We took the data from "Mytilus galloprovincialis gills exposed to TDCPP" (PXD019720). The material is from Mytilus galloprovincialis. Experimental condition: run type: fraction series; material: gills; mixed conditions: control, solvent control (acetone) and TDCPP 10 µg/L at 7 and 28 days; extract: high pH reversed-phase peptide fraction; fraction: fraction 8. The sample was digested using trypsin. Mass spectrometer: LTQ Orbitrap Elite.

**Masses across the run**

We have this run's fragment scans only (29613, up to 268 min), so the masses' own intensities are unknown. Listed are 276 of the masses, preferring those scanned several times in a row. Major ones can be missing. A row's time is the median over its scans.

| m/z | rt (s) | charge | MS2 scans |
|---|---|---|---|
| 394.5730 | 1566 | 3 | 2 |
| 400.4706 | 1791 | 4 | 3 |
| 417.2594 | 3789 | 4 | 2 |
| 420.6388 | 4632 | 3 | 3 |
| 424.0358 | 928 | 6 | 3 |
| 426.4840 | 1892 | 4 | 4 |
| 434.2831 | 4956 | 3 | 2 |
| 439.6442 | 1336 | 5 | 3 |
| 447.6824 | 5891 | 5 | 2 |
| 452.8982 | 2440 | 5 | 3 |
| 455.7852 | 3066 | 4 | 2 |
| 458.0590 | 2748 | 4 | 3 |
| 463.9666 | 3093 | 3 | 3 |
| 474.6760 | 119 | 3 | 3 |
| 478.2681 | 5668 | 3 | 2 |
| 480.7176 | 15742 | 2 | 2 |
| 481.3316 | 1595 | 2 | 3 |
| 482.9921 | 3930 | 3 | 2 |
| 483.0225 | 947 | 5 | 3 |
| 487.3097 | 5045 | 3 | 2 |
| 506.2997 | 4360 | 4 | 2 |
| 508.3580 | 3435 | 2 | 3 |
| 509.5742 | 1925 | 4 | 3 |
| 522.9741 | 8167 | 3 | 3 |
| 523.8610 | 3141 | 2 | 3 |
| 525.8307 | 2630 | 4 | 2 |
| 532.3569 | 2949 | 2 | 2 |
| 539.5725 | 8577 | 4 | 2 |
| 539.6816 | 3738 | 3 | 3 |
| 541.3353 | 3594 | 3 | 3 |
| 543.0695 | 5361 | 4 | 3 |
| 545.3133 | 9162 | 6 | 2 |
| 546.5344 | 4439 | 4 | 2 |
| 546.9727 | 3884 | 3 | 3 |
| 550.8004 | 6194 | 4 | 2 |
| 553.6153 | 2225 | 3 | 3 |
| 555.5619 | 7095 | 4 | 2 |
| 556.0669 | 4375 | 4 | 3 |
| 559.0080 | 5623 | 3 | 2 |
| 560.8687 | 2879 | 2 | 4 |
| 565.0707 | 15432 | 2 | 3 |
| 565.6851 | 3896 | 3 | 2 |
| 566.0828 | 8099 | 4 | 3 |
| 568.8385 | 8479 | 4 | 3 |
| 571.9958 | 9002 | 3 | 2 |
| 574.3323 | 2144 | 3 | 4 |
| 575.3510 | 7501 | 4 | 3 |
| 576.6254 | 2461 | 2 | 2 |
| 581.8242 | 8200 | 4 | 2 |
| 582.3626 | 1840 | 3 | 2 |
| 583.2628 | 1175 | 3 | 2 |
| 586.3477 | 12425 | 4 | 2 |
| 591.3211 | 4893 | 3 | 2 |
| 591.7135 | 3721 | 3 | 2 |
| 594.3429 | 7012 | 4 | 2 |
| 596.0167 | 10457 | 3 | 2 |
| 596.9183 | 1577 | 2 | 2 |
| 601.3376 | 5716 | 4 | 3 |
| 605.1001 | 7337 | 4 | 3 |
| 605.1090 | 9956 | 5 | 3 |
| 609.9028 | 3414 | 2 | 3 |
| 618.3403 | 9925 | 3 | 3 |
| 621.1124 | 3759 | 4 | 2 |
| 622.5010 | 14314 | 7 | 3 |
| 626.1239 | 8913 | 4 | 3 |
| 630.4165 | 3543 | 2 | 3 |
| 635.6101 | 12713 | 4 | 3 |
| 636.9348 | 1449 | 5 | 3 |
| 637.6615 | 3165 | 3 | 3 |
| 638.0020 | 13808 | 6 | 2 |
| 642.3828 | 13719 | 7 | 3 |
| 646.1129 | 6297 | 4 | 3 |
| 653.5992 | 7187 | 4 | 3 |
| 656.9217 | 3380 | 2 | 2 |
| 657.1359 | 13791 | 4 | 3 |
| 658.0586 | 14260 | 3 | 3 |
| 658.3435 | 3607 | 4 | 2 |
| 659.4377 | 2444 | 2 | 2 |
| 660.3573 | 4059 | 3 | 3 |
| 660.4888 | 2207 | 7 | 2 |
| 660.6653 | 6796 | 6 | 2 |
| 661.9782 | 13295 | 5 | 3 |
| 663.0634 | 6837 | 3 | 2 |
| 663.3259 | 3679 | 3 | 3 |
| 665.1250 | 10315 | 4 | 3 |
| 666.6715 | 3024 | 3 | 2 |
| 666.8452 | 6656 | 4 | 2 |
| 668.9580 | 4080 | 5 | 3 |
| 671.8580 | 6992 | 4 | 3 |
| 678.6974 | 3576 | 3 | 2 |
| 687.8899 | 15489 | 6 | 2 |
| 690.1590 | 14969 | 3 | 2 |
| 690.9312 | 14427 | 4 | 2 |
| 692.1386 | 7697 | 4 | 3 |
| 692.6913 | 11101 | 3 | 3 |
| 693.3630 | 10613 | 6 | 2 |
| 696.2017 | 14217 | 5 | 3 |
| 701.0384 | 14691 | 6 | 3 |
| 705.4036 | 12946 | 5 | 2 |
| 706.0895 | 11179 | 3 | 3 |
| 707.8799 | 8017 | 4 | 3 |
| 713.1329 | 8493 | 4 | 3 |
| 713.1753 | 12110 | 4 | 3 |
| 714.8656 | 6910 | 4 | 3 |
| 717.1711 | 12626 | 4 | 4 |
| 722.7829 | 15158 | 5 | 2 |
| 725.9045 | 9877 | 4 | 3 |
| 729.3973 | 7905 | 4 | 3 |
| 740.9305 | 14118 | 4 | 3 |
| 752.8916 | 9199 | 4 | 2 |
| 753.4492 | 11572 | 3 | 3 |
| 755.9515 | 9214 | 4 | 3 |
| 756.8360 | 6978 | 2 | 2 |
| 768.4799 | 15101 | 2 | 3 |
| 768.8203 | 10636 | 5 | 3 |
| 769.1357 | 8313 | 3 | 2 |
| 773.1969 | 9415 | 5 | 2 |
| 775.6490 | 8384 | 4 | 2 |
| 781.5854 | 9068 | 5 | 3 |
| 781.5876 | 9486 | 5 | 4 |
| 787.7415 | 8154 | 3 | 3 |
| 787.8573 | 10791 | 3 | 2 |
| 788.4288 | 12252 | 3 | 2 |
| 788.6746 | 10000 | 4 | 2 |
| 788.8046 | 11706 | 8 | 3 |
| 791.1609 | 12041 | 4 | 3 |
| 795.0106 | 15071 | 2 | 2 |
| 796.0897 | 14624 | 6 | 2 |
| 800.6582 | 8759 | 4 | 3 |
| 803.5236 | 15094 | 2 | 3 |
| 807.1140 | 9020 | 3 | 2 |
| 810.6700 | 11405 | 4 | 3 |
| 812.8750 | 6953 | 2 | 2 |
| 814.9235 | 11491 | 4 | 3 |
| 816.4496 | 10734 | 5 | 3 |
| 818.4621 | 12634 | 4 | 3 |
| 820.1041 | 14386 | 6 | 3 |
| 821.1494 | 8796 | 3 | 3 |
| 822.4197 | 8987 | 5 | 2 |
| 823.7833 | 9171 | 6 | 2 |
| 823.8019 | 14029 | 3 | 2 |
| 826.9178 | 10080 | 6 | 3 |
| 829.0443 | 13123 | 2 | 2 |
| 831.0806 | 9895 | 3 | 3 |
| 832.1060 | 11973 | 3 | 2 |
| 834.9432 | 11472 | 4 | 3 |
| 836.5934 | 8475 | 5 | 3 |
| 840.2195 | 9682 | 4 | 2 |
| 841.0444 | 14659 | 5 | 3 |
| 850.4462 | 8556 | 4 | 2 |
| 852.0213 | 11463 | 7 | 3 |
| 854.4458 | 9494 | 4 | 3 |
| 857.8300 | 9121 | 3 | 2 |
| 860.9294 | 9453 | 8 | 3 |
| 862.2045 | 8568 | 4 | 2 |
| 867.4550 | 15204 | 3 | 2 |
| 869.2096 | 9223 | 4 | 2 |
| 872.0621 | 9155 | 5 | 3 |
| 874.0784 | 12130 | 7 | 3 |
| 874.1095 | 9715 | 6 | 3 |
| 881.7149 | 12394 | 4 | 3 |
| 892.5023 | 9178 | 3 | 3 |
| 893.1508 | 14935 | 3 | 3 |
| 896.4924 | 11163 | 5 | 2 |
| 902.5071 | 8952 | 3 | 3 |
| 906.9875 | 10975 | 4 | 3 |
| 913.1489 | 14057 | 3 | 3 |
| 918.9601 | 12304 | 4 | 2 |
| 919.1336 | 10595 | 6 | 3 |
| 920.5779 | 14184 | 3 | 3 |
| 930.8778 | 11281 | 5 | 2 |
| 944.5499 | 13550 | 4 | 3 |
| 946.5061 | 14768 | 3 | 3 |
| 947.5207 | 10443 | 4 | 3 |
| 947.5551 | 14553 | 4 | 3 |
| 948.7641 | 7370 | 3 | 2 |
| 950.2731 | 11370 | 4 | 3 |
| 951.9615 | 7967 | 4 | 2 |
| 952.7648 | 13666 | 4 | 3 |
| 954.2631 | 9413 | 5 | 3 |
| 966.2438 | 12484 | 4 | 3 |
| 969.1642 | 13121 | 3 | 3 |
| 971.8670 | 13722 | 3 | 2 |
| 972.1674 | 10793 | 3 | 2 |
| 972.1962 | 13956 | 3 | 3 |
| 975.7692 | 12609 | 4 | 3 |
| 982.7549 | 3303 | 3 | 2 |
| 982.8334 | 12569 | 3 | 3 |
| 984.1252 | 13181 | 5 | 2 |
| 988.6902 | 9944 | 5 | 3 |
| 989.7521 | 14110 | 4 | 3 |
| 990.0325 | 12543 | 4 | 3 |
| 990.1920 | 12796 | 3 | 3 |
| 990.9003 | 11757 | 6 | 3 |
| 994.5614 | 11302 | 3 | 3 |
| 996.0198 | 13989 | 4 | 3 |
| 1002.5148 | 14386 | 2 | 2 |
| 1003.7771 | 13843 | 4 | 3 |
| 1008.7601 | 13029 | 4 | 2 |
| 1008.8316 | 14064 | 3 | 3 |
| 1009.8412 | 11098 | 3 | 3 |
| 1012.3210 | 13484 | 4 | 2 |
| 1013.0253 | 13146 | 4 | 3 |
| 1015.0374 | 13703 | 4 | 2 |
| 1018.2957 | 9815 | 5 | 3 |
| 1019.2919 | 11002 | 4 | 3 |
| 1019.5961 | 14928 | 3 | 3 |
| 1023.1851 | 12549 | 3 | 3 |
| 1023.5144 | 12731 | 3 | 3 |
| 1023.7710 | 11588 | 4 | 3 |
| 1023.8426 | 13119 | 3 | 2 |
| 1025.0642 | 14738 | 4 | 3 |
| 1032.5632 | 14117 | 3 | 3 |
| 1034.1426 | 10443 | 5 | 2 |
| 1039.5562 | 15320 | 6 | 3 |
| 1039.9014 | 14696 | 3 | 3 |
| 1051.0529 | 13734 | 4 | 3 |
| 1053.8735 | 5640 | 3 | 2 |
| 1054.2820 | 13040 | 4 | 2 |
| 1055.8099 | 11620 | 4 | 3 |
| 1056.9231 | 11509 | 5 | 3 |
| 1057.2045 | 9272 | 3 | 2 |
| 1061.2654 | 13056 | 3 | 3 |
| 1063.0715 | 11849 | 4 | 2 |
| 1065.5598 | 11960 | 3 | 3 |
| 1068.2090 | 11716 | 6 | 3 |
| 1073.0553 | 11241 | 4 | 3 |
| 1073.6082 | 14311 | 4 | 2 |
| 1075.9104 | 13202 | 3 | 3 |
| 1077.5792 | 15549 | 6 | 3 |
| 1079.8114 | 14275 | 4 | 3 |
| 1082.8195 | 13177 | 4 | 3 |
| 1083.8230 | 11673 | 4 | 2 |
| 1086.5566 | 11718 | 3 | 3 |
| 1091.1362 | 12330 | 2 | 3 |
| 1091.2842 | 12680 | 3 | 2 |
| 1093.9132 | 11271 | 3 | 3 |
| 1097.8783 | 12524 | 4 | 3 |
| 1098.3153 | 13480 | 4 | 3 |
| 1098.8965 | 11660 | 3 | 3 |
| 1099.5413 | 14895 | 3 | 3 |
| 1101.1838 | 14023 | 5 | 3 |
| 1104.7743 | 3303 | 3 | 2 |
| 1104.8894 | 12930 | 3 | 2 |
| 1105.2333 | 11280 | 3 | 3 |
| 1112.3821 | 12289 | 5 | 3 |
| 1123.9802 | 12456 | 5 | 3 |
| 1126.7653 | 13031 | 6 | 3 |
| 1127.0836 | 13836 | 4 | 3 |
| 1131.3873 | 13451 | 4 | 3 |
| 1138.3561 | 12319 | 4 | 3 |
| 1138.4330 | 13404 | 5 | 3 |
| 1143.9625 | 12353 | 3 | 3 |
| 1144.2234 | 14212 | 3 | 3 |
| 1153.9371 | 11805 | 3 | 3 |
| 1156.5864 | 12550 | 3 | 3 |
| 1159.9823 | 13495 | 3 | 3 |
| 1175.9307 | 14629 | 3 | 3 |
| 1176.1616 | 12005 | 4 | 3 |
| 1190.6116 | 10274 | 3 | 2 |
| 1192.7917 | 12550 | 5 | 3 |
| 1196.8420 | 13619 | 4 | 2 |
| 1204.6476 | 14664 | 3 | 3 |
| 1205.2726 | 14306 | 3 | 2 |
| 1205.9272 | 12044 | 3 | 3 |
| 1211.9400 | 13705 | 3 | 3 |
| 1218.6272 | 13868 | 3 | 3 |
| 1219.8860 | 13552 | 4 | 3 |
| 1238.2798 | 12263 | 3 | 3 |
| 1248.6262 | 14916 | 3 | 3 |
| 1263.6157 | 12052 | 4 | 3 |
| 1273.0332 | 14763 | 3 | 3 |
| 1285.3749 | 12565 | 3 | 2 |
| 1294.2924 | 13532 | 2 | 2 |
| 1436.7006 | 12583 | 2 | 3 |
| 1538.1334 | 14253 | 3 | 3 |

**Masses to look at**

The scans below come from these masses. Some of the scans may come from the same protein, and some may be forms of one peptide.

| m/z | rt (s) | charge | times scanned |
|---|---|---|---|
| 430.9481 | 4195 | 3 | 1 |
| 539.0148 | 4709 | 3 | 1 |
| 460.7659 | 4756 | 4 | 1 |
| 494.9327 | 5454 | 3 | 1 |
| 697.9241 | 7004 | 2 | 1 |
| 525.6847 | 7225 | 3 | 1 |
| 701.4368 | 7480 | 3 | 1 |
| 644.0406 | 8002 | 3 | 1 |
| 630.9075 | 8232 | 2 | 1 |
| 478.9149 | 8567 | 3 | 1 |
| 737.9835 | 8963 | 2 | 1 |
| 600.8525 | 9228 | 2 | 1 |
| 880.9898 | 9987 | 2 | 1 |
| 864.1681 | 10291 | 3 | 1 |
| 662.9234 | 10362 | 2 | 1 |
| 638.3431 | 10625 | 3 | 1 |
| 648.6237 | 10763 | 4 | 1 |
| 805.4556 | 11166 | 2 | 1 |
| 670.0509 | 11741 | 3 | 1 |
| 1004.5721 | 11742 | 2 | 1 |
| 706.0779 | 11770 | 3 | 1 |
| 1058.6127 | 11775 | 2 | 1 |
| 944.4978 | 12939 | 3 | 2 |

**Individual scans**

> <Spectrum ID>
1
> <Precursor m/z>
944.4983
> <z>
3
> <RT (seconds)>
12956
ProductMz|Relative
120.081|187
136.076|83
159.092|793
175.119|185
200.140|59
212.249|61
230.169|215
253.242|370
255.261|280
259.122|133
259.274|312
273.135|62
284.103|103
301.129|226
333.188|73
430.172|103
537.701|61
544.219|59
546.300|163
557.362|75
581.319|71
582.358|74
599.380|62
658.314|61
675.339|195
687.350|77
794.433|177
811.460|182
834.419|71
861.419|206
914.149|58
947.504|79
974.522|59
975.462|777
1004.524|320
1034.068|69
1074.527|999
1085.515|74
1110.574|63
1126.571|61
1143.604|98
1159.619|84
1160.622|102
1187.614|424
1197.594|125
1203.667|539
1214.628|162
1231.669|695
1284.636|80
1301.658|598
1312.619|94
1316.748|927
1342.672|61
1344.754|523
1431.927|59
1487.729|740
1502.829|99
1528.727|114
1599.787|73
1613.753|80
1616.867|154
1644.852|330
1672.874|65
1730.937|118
Matched peaks:
Y immonium	136.076
W immonium	159.092
y1	175.119
tag ion	230.169
internal-WN-CO	273.135
internal-WN	301.129
y3	333.188
internal-NWE	430.172
y5	546.300
b3-NH3	582.358
b3	599.380
y6-NH3	658.314
y6	675.339
b5-NH3	794.433
b5	811.460
y7	861.419
b6	974.522
y8	975.462
y9	1074.527
b17^2	1143.604
b8	1160.622
y10	1187.614
a9	1203.667
b9-NH3	1214.628
b9	1231.669
y11-NH3	1284.636
y11	1301.658
a10	1316.748
b10	1344.754
y12	1487.729
a12	1616.867
b12	1644.852
Best candidate: [+229.1629]-NVRPDYVSAIWNIVNWENVASR [very strong]

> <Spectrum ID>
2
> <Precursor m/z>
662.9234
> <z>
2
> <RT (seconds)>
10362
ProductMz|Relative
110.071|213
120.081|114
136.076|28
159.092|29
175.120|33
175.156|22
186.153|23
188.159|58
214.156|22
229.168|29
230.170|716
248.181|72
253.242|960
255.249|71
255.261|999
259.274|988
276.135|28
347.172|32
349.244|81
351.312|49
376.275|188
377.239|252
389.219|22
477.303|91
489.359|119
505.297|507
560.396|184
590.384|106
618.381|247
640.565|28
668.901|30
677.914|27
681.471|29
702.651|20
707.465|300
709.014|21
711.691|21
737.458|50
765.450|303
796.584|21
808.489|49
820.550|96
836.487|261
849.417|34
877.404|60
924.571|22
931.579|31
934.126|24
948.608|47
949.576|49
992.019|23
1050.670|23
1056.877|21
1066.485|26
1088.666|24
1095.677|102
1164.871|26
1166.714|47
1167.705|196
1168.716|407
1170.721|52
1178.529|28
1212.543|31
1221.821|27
Matched peaks:
F immonium	120.081
tag ion	230.170
a1	349.244
y1	376.275
b1	377.239
internal-QIF	389.219
a2	477.303
y2	489.359
b2	505.297
y3	560.396
a3	590.384
b3	618.381
y4	707.465
a4	737.458
b4	765.450
a5	808.489
y5	820.550
b5	836.487
y6	948.608
b6	949.576
Best candidate: [+229.1629]-FQIFALK[+229.1629] [very strong]

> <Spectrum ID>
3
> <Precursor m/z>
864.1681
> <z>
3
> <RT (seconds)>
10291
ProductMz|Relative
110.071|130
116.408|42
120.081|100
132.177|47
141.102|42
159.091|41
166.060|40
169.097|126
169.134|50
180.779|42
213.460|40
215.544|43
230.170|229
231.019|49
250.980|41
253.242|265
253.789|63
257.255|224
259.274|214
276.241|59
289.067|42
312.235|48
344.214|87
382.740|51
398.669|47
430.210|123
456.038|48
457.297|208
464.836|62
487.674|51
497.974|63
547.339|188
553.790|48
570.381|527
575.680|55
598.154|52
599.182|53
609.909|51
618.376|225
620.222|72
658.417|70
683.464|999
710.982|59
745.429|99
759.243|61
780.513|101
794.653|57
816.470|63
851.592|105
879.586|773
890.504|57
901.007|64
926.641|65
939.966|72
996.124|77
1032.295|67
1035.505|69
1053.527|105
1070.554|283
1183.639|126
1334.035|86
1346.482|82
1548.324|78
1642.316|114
Matched peaks:
H immonium	110.071
F immonium	120.081
internal-PA-CO	141.102
internal-PA	169.097
tag ion	230.170
b1	344.214
internal-PAFN	430.210
b2	457.297
y3	547.339
b3	570.381
y4	618.376
b4	683.464
b5	780.513
a6	851.592
b6	879.586
y9-NH3	1053.527
y9	1070.554
y10	1183.639
Best candidate: [+229.1629]-NLILPVPAFNVINGGSHAGNK[+229.1629] [very strong]

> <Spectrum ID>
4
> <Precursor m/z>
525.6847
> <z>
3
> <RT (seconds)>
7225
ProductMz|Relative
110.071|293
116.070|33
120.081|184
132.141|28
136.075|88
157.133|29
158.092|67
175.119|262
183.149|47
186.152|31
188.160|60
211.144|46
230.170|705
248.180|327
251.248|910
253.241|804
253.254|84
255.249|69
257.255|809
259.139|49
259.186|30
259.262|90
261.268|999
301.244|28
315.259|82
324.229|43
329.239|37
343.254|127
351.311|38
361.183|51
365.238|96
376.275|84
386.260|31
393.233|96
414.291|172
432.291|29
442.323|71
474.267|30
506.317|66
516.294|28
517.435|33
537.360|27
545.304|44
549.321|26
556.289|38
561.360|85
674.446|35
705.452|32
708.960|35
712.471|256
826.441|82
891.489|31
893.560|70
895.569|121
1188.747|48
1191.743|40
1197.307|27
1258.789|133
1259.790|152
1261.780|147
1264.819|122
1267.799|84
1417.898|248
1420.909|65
Matched peaks:
Y immonium	136.075
y1-NH3	158.092
y1	175.119
tag ion	230.170
y2-NH3	259.139
a1	365.238
b1	393.233
b3^2	432.291
b2	506.317
b5^2	537.360
y6	712.471
Best candidate: [+229.1629]-YIK[+229.1629]PIILTR [strong]

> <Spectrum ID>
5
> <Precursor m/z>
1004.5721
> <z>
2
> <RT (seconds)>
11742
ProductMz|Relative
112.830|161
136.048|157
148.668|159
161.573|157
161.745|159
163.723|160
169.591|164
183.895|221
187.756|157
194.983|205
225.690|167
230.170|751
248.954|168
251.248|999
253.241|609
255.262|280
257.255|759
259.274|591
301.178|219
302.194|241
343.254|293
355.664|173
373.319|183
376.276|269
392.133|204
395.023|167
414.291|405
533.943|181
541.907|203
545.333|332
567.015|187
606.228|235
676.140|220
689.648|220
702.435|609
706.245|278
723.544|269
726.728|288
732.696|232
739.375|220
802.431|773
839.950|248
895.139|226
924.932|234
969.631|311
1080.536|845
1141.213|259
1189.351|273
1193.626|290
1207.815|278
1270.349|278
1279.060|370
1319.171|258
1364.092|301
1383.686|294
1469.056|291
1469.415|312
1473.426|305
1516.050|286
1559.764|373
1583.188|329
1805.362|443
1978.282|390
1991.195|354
Matched peaks:
tag ion	230.170
b1	343.254
y1	376.276
b2	414.291
b3	545.333
y5	702.435
b5	802.431
b7	1080.536
b8	1193.626
Best candidate: [+229.1629]-LAMQEFMILPTGAK[+229.1629] [very strong]

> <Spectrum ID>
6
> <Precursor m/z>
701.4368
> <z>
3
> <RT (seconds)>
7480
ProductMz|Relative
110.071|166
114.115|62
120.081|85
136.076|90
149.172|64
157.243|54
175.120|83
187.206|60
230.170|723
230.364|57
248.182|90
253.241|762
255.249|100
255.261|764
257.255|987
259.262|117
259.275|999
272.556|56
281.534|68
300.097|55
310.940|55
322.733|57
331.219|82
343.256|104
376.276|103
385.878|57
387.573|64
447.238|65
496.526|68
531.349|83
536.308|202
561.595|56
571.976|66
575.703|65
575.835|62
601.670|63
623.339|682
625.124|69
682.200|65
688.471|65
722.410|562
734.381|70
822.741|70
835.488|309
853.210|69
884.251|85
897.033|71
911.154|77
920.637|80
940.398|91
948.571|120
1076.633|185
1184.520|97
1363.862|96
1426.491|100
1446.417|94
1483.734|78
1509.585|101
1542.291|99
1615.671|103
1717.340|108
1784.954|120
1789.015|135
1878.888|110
Matched peaks:
tag ion	230.170
b1	331.219
y1	376.276
y2	536.308
y3	623.339
b2	688.471
y4	722.410
y5	835.488
y6	948.571
y7	1076.633
b8-NH3	1363.862
Best candidate: [+229.1629]-TK[+229.1629]PQIQLLVSC[+57.0215]K[+229.1629] [very strong]

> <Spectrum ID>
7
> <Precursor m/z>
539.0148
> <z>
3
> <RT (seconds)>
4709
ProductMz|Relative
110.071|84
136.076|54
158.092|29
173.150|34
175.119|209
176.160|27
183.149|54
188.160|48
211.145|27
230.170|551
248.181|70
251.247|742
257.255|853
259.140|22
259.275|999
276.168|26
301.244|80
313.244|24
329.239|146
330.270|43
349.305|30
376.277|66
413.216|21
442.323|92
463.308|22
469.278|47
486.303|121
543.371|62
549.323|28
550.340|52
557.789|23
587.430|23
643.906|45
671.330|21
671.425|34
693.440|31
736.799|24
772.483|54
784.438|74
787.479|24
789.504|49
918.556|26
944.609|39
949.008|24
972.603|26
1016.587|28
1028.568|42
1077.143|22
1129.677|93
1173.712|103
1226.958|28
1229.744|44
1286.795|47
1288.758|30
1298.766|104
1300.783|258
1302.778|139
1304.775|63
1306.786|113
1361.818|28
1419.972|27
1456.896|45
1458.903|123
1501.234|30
Matched peaks:
y1-NH3	158.092
y1	175.119
tag ion	230.170
y2-NH3	259.140
y2	276.168
a1	301.244
b1	329.239
b2	442.323
y4-NH3	469.278
y4	486.303
b3	543.371
y9^2	643.906
b4	671.425
b5	772.483
y6	944.609
y8	1173.712
y9	1286.795
Best candidate: [+229.1629]-VLTQTK[+229.1629]PITR [very strong]

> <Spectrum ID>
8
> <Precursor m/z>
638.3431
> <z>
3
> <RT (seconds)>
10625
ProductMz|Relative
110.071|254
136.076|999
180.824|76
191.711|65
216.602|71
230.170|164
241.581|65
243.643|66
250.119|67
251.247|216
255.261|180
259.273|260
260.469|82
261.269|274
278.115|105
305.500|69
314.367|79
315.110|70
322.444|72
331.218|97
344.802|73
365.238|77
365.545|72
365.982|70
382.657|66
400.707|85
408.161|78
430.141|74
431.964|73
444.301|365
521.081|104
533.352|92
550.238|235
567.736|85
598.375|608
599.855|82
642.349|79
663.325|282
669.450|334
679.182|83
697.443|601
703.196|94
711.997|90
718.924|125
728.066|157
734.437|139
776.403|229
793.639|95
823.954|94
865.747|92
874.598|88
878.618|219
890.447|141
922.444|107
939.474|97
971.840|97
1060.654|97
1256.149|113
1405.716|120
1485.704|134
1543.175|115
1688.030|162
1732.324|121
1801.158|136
Matched peaks:
Y immonium	136.076
tag ion	230.170
b1	331.218
b2	444.301
y4	550.238
b4	598.375
y5	663.325
a5	669.450
b5	697.443
y6	776.403
y7-NH3	922.444
y7	939.474
Best candidate: [+229.1629]-TLPGVYNYLLNC[+57.0215]TR [very strong]

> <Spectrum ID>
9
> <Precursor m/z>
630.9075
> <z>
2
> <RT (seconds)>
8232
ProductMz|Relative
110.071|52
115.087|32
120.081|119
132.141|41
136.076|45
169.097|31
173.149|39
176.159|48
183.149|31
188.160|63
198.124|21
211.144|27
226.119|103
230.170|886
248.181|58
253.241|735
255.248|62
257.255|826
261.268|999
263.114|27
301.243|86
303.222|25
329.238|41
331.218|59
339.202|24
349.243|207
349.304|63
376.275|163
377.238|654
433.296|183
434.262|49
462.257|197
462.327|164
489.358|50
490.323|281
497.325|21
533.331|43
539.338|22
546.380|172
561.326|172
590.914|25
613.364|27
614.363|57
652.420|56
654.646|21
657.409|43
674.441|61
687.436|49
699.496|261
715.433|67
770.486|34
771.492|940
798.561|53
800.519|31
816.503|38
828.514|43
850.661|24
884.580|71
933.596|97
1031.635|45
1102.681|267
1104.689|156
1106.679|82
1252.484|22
Matched peaks:
F immonium	120.081
tag ion	230.170
internal-IPQ	339.202
a1	349.243
y1	376.275
b1	377.238
y2	433.296
a2	462.327
b2	490.323
y3	546.380
y4-NH3	657.409
y4	674.441
a4	687.436
b4	715.433
y5	771.492
a5	800.519
b5	828.514
y6	884.580
Best candidate: [+229.1629]-FIPQIGK[+229.1629] [very strong]

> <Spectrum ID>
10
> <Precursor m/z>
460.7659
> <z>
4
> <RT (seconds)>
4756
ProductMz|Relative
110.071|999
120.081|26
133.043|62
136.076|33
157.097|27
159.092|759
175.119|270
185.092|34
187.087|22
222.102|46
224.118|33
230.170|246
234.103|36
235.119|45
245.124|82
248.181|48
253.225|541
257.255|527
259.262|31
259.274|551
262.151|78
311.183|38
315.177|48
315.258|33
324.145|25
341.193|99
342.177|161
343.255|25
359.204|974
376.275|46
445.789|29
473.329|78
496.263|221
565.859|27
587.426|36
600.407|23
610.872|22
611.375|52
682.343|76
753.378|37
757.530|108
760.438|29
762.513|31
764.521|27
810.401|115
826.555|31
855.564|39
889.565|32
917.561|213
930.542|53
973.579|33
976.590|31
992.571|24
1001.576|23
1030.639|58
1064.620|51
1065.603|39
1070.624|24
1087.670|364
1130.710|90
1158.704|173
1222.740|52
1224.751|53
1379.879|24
Matched peaks:
H immonium	110.071
C(cam) immonium	133.043
internal-PS-CO	157.097
W immonium	159.092
y1	175.119
internal-PS	185.092
tag ion	230.170
internal-HP	235.119
y2-NH3	245.124
y2	262.151
internal-WH	324.145
y3-H2O	341.193
y3-NH3	342.177
y3	359.204
y4	496.263
b1	587.426
y5	682.343
y6	753.378
b3	757.530
y7	810.401
a4	889.565
b4	917.561
b5	1030.639
b6	1087.670
a7	1130.710
b7	1158.704
Best candidate: [+229.1629]-K[+229.1629]VAC[+57.0215]IGAWHPSR [very strong]

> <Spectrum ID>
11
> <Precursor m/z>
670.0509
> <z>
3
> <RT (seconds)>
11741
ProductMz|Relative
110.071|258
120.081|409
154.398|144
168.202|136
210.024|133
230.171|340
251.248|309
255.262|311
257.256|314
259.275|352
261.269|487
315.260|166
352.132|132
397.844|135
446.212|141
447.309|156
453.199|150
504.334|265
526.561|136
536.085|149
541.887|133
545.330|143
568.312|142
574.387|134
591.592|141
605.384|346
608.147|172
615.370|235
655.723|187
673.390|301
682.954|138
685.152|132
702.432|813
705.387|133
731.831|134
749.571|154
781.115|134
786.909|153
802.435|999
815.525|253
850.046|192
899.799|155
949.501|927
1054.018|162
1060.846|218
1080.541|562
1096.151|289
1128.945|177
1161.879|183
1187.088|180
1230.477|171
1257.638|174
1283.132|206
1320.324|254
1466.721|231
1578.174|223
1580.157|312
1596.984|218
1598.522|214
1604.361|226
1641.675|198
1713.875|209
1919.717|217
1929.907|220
Same neutral mass as scan 5, in a different charge state and at about the same time. Recurring here: that scan's b3, b5, b7 and y5.
Matched peaks:
F immonium	120.081
tag ion	230.171
a1	315.260
y2	447.309
y3	504.334
b3	545.330
y4	605.384
b4	673.390
y5	702.432
b5	802.435
y6	815.525
b6	949.501
b7	1080.541
Best candidate: [+229.1629]-LAMQEFMILPTGAK[+229.1629] [very strong]

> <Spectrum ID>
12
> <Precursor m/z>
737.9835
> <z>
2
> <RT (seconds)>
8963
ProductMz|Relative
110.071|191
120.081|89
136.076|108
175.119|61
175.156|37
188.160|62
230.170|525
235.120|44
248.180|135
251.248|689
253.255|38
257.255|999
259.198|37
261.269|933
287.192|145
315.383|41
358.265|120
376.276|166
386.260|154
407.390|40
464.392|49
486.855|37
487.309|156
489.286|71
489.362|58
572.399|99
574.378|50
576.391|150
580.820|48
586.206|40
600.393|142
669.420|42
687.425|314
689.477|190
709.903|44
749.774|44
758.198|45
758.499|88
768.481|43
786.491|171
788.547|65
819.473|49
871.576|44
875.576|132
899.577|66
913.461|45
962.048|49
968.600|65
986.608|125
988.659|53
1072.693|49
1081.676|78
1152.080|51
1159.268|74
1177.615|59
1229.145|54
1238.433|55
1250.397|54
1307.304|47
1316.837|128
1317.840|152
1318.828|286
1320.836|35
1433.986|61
Matched peaks:
tag ion	230.170
a1	259.198
b1	287.192
a2	358.265
y1	376.276
b2	386.260
b3	487.309
y2	489.362
a4	572.399
y3	576.391
b4	600.393
b5-H2O	669.420
b5	687.425
y4	689.477
a6	758.499
b6-H2O	768.481
b6	786.491
y5	788.547
a7	871.576
y6	875.576
b7	899.577
b8-H2O	968.600
b8	986.608
y7	988.659
b9-H2O	1081.676
Best candidate: [+229.1629]-GVTISVISIK[+229.1629] [very strong]

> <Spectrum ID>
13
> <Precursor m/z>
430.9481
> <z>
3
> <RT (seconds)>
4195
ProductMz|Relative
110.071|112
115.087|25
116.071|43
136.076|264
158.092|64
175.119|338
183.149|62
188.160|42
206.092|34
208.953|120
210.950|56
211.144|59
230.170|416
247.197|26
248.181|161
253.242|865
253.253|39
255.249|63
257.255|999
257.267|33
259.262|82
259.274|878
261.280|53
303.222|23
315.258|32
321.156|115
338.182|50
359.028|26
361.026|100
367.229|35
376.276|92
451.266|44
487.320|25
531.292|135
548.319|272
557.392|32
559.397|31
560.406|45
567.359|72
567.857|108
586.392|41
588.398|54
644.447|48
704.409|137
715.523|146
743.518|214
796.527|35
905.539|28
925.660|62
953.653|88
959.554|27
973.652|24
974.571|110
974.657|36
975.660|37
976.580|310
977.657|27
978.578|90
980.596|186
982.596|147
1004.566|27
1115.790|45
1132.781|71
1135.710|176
Matched peaks:
Y immonium	136.076
y1-NH3	158.092
y1	175.119
tag ion	230.170
y2-NH3	321.156
y2	338.182
y3	451.266
y4-NH3	531.292
y4	548.319
b2	644.447
y6	704.409
a3	715.523
b3	743.518
a5	925.660
b5	953.653
Best candidate: [+229.1629]-K[+229.1629]GVPLYR [very strong]

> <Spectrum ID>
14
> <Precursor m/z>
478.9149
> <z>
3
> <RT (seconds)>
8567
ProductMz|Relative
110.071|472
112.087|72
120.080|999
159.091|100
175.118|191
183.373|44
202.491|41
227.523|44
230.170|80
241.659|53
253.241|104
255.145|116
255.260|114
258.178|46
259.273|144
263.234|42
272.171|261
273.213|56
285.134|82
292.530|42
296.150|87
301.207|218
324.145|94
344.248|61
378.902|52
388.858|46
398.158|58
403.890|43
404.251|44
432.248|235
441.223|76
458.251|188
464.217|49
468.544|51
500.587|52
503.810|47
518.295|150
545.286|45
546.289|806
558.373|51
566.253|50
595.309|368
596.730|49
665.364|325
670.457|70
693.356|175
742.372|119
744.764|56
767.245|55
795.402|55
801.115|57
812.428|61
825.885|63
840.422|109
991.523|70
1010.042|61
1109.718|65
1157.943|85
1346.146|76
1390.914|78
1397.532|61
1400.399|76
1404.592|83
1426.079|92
Matched peaks:
H immonium	110.071
R-NH3 immonium	112.087
F immonium	120.080
W immonium	159.091
y1	175.118
tag ion	230.170
y2-NH3	255.145
y2	272.171
a1	273.213
internal-FH	285.134
internal-HW-CO	296.150
b1	301.207
internal-HW	324.145
a2	404.251
b2	432.248
y3-NH3	441.223
y3	458.251
a3	518.295
b3	546.289
y4	595.309
a4	665.364
b4	693.356
y5	742.372
a5	812.428
b5	840.422
Best candidate: [+229.1629]-AMNFFHWPR [very strong]

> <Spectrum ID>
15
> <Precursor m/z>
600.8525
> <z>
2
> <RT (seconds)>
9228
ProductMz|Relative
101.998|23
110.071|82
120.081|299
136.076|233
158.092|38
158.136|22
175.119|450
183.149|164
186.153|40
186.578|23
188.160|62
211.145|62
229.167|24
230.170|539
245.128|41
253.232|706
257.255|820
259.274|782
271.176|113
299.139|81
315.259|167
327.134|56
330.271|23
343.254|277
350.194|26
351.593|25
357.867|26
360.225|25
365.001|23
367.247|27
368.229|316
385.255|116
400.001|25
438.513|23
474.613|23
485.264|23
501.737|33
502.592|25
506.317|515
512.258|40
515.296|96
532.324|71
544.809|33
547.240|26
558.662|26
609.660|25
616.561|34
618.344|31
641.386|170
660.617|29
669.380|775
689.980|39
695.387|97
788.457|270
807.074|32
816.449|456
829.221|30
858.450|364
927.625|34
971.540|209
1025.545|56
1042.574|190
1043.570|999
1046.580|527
Matched peaks:
F immonium	120.081
Y immonium	136.076
y1-NH3	158.092
y1	175.119
internal-PI-CO	183.149
internal-PI	211.145
tag ion	230.170
internal-FP	245.128
y2-NH3	271.176
internal-YY-CO	299.139
a1	315.259
internal-YY	327.134
b1	343.254
y3-H2O	367.247
y3-NH3	368.229
y3	385.255
b2	506.317
y4-NH3	515.296
y4	532.324
a3	641.386
b3	669.380
y5	695.387
a4	788.457
b4	816.449
y6	858.450
Best candidate: [+229.1629]-LYYFPIR [very strong]

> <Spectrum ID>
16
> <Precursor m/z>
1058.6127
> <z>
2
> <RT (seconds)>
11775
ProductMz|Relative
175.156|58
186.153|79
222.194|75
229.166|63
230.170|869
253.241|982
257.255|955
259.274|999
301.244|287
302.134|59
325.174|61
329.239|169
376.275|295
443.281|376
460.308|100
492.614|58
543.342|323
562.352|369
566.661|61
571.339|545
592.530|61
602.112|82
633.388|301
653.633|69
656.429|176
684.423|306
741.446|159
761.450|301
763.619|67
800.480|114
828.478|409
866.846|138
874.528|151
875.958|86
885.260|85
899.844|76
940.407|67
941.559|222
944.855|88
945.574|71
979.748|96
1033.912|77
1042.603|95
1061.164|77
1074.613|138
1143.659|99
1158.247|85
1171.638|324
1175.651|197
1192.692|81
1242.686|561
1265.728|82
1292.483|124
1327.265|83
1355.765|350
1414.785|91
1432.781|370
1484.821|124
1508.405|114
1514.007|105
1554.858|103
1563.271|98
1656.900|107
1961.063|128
Matched peaks:
tag ion	230.170
a1	301.244
internal-TEA	302.134
b1	329.239
y1	376.275
b2	443.281
a3	543.342
y2	562.352
b3	571.339
y3	633.388
a4	656.429
b4	684.423
b5	741.446
y4	761.450
a6	800.480
b6	828.478
y5	874.528
b7	941.559
y6	945.574
b8	1042.603
y7	1074.613
a9	1143.659
b9	1171.638
y8	1175.651
b10	1242.686
b11	1355.765
y11-H2O	1414.785
y11	1432.781
b13	1554.858
y13-NH3	1656.900
Best candidate: [+229.1629]-VNQIGSITEAIQAWK[+229.1629] [very strong]

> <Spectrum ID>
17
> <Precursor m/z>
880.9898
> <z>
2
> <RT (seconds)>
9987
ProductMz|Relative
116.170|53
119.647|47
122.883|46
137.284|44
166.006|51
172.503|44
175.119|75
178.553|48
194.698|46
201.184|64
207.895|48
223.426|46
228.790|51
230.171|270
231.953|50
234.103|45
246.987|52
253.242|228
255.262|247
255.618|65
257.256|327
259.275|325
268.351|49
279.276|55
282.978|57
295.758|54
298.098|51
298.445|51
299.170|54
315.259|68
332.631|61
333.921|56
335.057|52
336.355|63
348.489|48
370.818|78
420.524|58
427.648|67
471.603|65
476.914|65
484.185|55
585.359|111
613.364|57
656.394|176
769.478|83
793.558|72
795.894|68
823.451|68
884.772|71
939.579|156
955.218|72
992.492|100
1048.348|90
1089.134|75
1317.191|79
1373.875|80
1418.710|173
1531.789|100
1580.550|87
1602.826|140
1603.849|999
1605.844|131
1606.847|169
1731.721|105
Matched peaks:
y1	175.119
tag ion	230.171
a1	315.259
b4	585.359
b5	656.394
b6	769.478
b8	939.579
y9	992.492
y14	1418.710
Best candidate: [+229.1629]-LGANAILGVSMAVC[+57.0215]R [strong]

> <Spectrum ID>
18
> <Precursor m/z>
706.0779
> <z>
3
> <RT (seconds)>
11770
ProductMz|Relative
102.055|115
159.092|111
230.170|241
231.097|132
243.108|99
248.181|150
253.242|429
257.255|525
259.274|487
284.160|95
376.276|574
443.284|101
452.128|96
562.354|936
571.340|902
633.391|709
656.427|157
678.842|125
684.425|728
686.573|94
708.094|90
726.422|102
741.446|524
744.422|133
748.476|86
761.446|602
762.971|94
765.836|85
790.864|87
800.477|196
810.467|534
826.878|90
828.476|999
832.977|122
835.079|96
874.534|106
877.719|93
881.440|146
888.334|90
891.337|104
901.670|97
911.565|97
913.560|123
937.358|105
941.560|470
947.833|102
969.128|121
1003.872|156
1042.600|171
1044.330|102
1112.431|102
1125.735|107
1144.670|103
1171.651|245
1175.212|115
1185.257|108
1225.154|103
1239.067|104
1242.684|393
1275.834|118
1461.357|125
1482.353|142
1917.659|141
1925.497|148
Same neutral mass as scan 16, in a different charge state and at about the same time. Recurring here: that scan's b8, b9, b10, y1, y2, y3, y4 and y5.
Matched peaks:
E immonium	102.055
W immonium	159.092
tag ion	230.170
internal-TE	231.097
internal-NQ	243.108
y1	376.276
b2	443.284
y2	562.354
b3	571.340
y3	633.391
a4	656.427
b4	684.425
b5	741.446
y4-NH3	744.422
y4	761.446
a6	800.477
b6-H2O	810.467
b6	828.476
y5	874.534
a7	913.560
b7	941.560
b8	1042.600
b9	1171.651
b10	1242.684
Best candidate: [+229.1629]-VNQIGSITEAIQAWK[+229.1629] [very strong]

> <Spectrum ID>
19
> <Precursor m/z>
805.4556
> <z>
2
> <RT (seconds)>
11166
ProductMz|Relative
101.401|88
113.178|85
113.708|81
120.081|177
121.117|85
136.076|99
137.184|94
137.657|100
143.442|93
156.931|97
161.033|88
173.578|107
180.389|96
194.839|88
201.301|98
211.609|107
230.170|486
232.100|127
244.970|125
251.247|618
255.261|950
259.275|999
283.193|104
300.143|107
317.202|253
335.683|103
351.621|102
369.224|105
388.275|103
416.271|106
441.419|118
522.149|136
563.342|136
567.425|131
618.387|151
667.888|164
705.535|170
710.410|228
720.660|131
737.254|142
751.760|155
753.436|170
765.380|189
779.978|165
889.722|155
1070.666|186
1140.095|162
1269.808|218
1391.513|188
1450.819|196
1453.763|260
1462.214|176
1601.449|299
Matched peaks:
F immonium	120.081
Y immonium	136.076
tag ion	230.170
b1	317.202
a2	388.275
b2	416.271
b3	563.342
b4	710.410
y4	753.436
Best candidate: [+229.1629]-SVFFFYDVK[+229.1629] [strong]

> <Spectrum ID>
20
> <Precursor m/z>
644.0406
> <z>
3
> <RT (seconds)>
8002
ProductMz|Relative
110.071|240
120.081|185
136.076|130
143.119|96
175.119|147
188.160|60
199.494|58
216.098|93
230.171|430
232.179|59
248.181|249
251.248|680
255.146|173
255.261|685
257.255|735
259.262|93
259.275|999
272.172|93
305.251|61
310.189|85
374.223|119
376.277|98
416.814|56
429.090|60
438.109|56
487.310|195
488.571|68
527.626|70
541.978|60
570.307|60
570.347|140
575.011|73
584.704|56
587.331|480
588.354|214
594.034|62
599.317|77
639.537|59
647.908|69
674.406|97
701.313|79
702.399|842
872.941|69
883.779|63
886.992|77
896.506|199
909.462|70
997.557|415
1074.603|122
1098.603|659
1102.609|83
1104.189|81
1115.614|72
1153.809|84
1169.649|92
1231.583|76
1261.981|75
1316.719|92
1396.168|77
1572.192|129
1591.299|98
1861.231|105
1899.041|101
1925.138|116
Matched peaks:
F immonium	120.081
y1	175.119
tag ion	230.171
y2-NH3	255.146
y2	272.172
b2	374.223
b3	487.310
y5-NH3	570.307
b4-H2O	570.347
y5	587.331
b4	588.354
a5	674.406
b5	702.399
y8-NH3	896.506
y9-NH3	997.557
b9	1074.603
y10-NH3	1098.603
Best candidate: [+229.1629]-GSLTNITTGLRPFAPR [very strong]

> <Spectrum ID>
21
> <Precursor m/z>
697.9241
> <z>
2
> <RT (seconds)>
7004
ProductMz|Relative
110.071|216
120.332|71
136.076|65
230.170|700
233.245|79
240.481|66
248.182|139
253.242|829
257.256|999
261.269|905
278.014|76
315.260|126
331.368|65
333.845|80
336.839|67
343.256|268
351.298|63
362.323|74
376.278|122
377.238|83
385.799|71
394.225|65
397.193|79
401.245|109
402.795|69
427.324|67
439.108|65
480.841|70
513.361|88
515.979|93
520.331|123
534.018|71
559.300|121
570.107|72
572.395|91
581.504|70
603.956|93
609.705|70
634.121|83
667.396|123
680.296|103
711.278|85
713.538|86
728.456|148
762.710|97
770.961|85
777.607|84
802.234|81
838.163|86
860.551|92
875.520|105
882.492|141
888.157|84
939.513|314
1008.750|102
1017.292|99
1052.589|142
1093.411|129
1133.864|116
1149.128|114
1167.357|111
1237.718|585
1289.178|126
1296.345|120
Matched peaks:
tag ion	230.170
a1	315.260
b1	343.256
y1	376.278
b3	513.361
y3	520.331
y4	667.396
b5	728.456
b6	875.520
y6	882.492
y7	939.513
y8	1052.589
Best candidate: [+229.1629]-IIGSQFGSK[+229.1629] [very strong]

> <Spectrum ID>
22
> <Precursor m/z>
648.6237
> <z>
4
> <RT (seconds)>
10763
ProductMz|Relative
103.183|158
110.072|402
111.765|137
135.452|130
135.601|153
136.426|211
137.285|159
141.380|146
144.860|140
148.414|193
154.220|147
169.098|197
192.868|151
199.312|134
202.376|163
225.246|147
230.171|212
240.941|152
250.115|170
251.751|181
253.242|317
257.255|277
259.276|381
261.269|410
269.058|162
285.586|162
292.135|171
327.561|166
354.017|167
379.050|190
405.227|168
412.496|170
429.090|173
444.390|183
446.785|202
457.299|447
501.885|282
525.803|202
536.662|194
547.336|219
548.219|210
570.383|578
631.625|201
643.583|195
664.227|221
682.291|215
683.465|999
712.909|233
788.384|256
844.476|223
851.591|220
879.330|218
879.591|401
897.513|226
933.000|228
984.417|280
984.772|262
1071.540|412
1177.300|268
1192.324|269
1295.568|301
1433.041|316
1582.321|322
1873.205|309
Matched peaks:
H immonium	110.072
tag ion	230.171
b2	457.299
y3	547.336
b3	570.383
b4	683.465
a6	851.591
b6	879.591
y9	1071.540
Best candidate: [+229.1629]-NLILPVPAFNVIN[+0.9840]GGSHAGNK[+229.1629] [weak]

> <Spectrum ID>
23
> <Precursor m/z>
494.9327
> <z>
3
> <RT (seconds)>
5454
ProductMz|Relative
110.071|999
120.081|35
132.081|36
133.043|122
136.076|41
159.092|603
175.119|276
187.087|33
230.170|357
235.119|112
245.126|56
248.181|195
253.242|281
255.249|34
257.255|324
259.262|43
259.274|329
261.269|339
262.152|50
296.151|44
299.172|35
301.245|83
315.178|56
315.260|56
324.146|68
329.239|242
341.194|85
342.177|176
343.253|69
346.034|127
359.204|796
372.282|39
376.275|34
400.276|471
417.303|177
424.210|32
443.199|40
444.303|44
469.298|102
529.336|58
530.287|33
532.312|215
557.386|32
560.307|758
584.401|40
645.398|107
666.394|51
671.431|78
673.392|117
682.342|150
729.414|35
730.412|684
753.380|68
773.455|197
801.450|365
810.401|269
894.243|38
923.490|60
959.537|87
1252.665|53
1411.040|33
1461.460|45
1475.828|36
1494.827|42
Relative to scan 10, the neutral mass is about 357.26 Da lighter. Shared peaks include scan 10's y1, y2, y3, y5, y6 and y7. Shifted by that mass: that scan's b3 to 400.276 (b2 here), b4 to 560.307 (b3 here), b5 to 673.392 (b4 here), b6 to 730.412 (b5 here), b7 to 801.450 (b6 here).
Matched peaks:
H immonium	110.071
C(cam) immonium	133.043
W immonium	159.092
y1	175.119
tag ion	230.170
internal-HP	235.119
y2-NH3	245.126
y2	262.152
internal-WH-CO	296.151
a1	301.245
internal-WH	324.146
b1	329.239
y3-H2O	341.194
y3-NH3	342.177
y3	359.204
a2	372.282
b2	400.276
a3	532.312
b3	560.307
a4	645.398
b4	673.392
y5	682.342
b5	730.412
y6	753.380
a6	773.455
b6	801.450
y7	810.401
y8	923.490
Best candidate: [+229.1629]-VAC[+57.0215]IGAWHPSR [very strong]

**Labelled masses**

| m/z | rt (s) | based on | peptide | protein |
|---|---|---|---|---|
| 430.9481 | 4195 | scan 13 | [+229.1629]-K[+229.1629]GVPLYR | Enolase (A0A8B6C2P9) |
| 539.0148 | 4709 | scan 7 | [+229.1629]-VLTQTK[+229.1629]PITR | VWFA domain-containing protein (A0A8B6D4Z7) |
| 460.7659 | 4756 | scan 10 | [+229.1629]-K[+229.1629]VAC[+57.0215]IGAWHPSR | Large subunit ribosomal protein L3e (A0A8B6D622) |
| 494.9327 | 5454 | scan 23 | [+229.1629]-VAC[+57.0215]IGAWHPSR | Large subunit ribosomal protein L3e (A0A8B6D622) |
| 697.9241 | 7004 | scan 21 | [+229.1629]-IIGSQFGSK[+229.1629] | Stalled ribosome sensor GCN1-like N-terminal domain-containing protein (A0A8B6DES8) |
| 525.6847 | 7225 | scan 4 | [+229.1629]-YIK[+229.1629]PIILTR | Stalled ribosome sensor GCN1-like N-terminal domain-containing protein (A0A8B6DES8) |
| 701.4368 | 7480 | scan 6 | [+229.1629]-TK[+229.1629]PQIQLLVSC[+57.0215]K[+229.1629] | Stalled ribosome sensor GCN1-like N-terminal domain-containing protein (A0A8B6DES8) |
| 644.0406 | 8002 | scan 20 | [+229.1629]-GSLTNITTGLRPFAPR | CAP-Gly domain-containing protein (A0A8B6E8G8) |
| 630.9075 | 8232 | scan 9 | [+229.1629]-FIPQIGK[+229.1629] | Lipopolysaccharide-binding protein (A0A8B6BK47) |
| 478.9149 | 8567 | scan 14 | [+229.1629]-AMNFFHWPR | Uncharacterized protein (A0A8B6GD71) |
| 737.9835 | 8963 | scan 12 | [+229.1629]-GVTISVISIK[+229.1629] | VWFA domain-containing protein (A0A8B6D4Z7) |
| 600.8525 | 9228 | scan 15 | [+229.1629]-LYYFPIR | Prostaglandin-H2 D-isomerase / glutathione transferase (A0A8B6GEG5) |
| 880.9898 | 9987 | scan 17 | [+229.1629]-LGANAILGVSMAVC[+57.0215]R | Enolase (A0A8B6C2P9) |
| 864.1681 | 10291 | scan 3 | [+229.1629]-NLILPVPAFNVINGGSHAGNK[+229.1629] | Enolase (A0A8B6C2P9) |
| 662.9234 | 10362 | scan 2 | [+229.1629]-FQIFALK[+229.1629] | KY-like immunoglobulin-like domain-containing protein (A0A8B6CNV4) |
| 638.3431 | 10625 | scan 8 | [+229.1629]-TLPGVYNYLLNC[+57.0215]TR | KY-like immunoglobulin-like domain-containing protein (A0A8B6CNV4) |
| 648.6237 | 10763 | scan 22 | [+229.1629]-NLILPVPAFNVIN[+0.9840]GGSHAGNK[+229.1629] (only a guess) | Enolase (A0A8B6C2P9), if the peptide is right |
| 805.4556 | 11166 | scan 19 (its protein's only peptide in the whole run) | [+229.1629]-SVFFFYDVK[+229.1629] | Uncharacterized protein (A0A8B6D3R5) (rests on one peptide) |
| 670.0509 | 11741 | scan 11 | [+229.1629]-LAMQEFMILPTGAK[+229.1629] | Enolase (A0A8B6C2P9) |
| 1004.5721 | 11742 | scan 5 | [+229.1629]-LAMQEFMILPTGAK[+229.1629] | Enolase (A0A8B6C2P9) |
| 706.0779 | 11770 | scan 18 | [+229.1629]-VNQIGSITEAIQAWK[+229.1629] | Enolase (A0A8B6C2P9) |
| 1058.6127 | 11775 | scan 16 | [+229.1629]-VNQIGSITEAIQAWK[+229.1629] | Enolase (A0A8B6C2P9) |
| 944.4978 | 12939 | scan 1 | [+229.1629]-NVRPDYVSAIWNIVNWENVASR | Superoxide dismutase (A0A8B6BVT6) |

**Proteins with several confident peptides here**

- Scans 2 and 8: 2 peptides of KY-like immunoglobulin-like domain-containing protein (MGAL_10B048106, A0A8B6CNV4). These scans cover residues 91-97 and 104-117 of its 218 residues.
- Scans 3, 5, 11, 13, 16, 17 and 18: 5 peptides of Enolase (MGAL_10B060766, A0A8B6C2P9). These scans cover residues 106-120, 126-132, 142-176 and 345-359 of its 433 residues. Scan 22 may belong here too.
- Scans 4, 6 and 21: 3 peptides of Stalled ribosome sensor GCN1-like N-terminal domain-containing protein (MGAL_10B058950, A0A8B6DES8). These scans cover residues 239-250, 305-313 and 640-648 of its 919 residues.
- Scans 7 and 12: 2 peptides of VWFA domain-containing protein (MGAL_10B015620, A0A8B6D4Z7). These scans cover residues 472-481 and 634-643 of its 778 residues.
- Scans 10 and 23: 2 peptides of Large subunit ribosomal protein L3e (MGAL_10B086701, A0A8B6D622). These scans cover residues 252-263 of its 405 residues.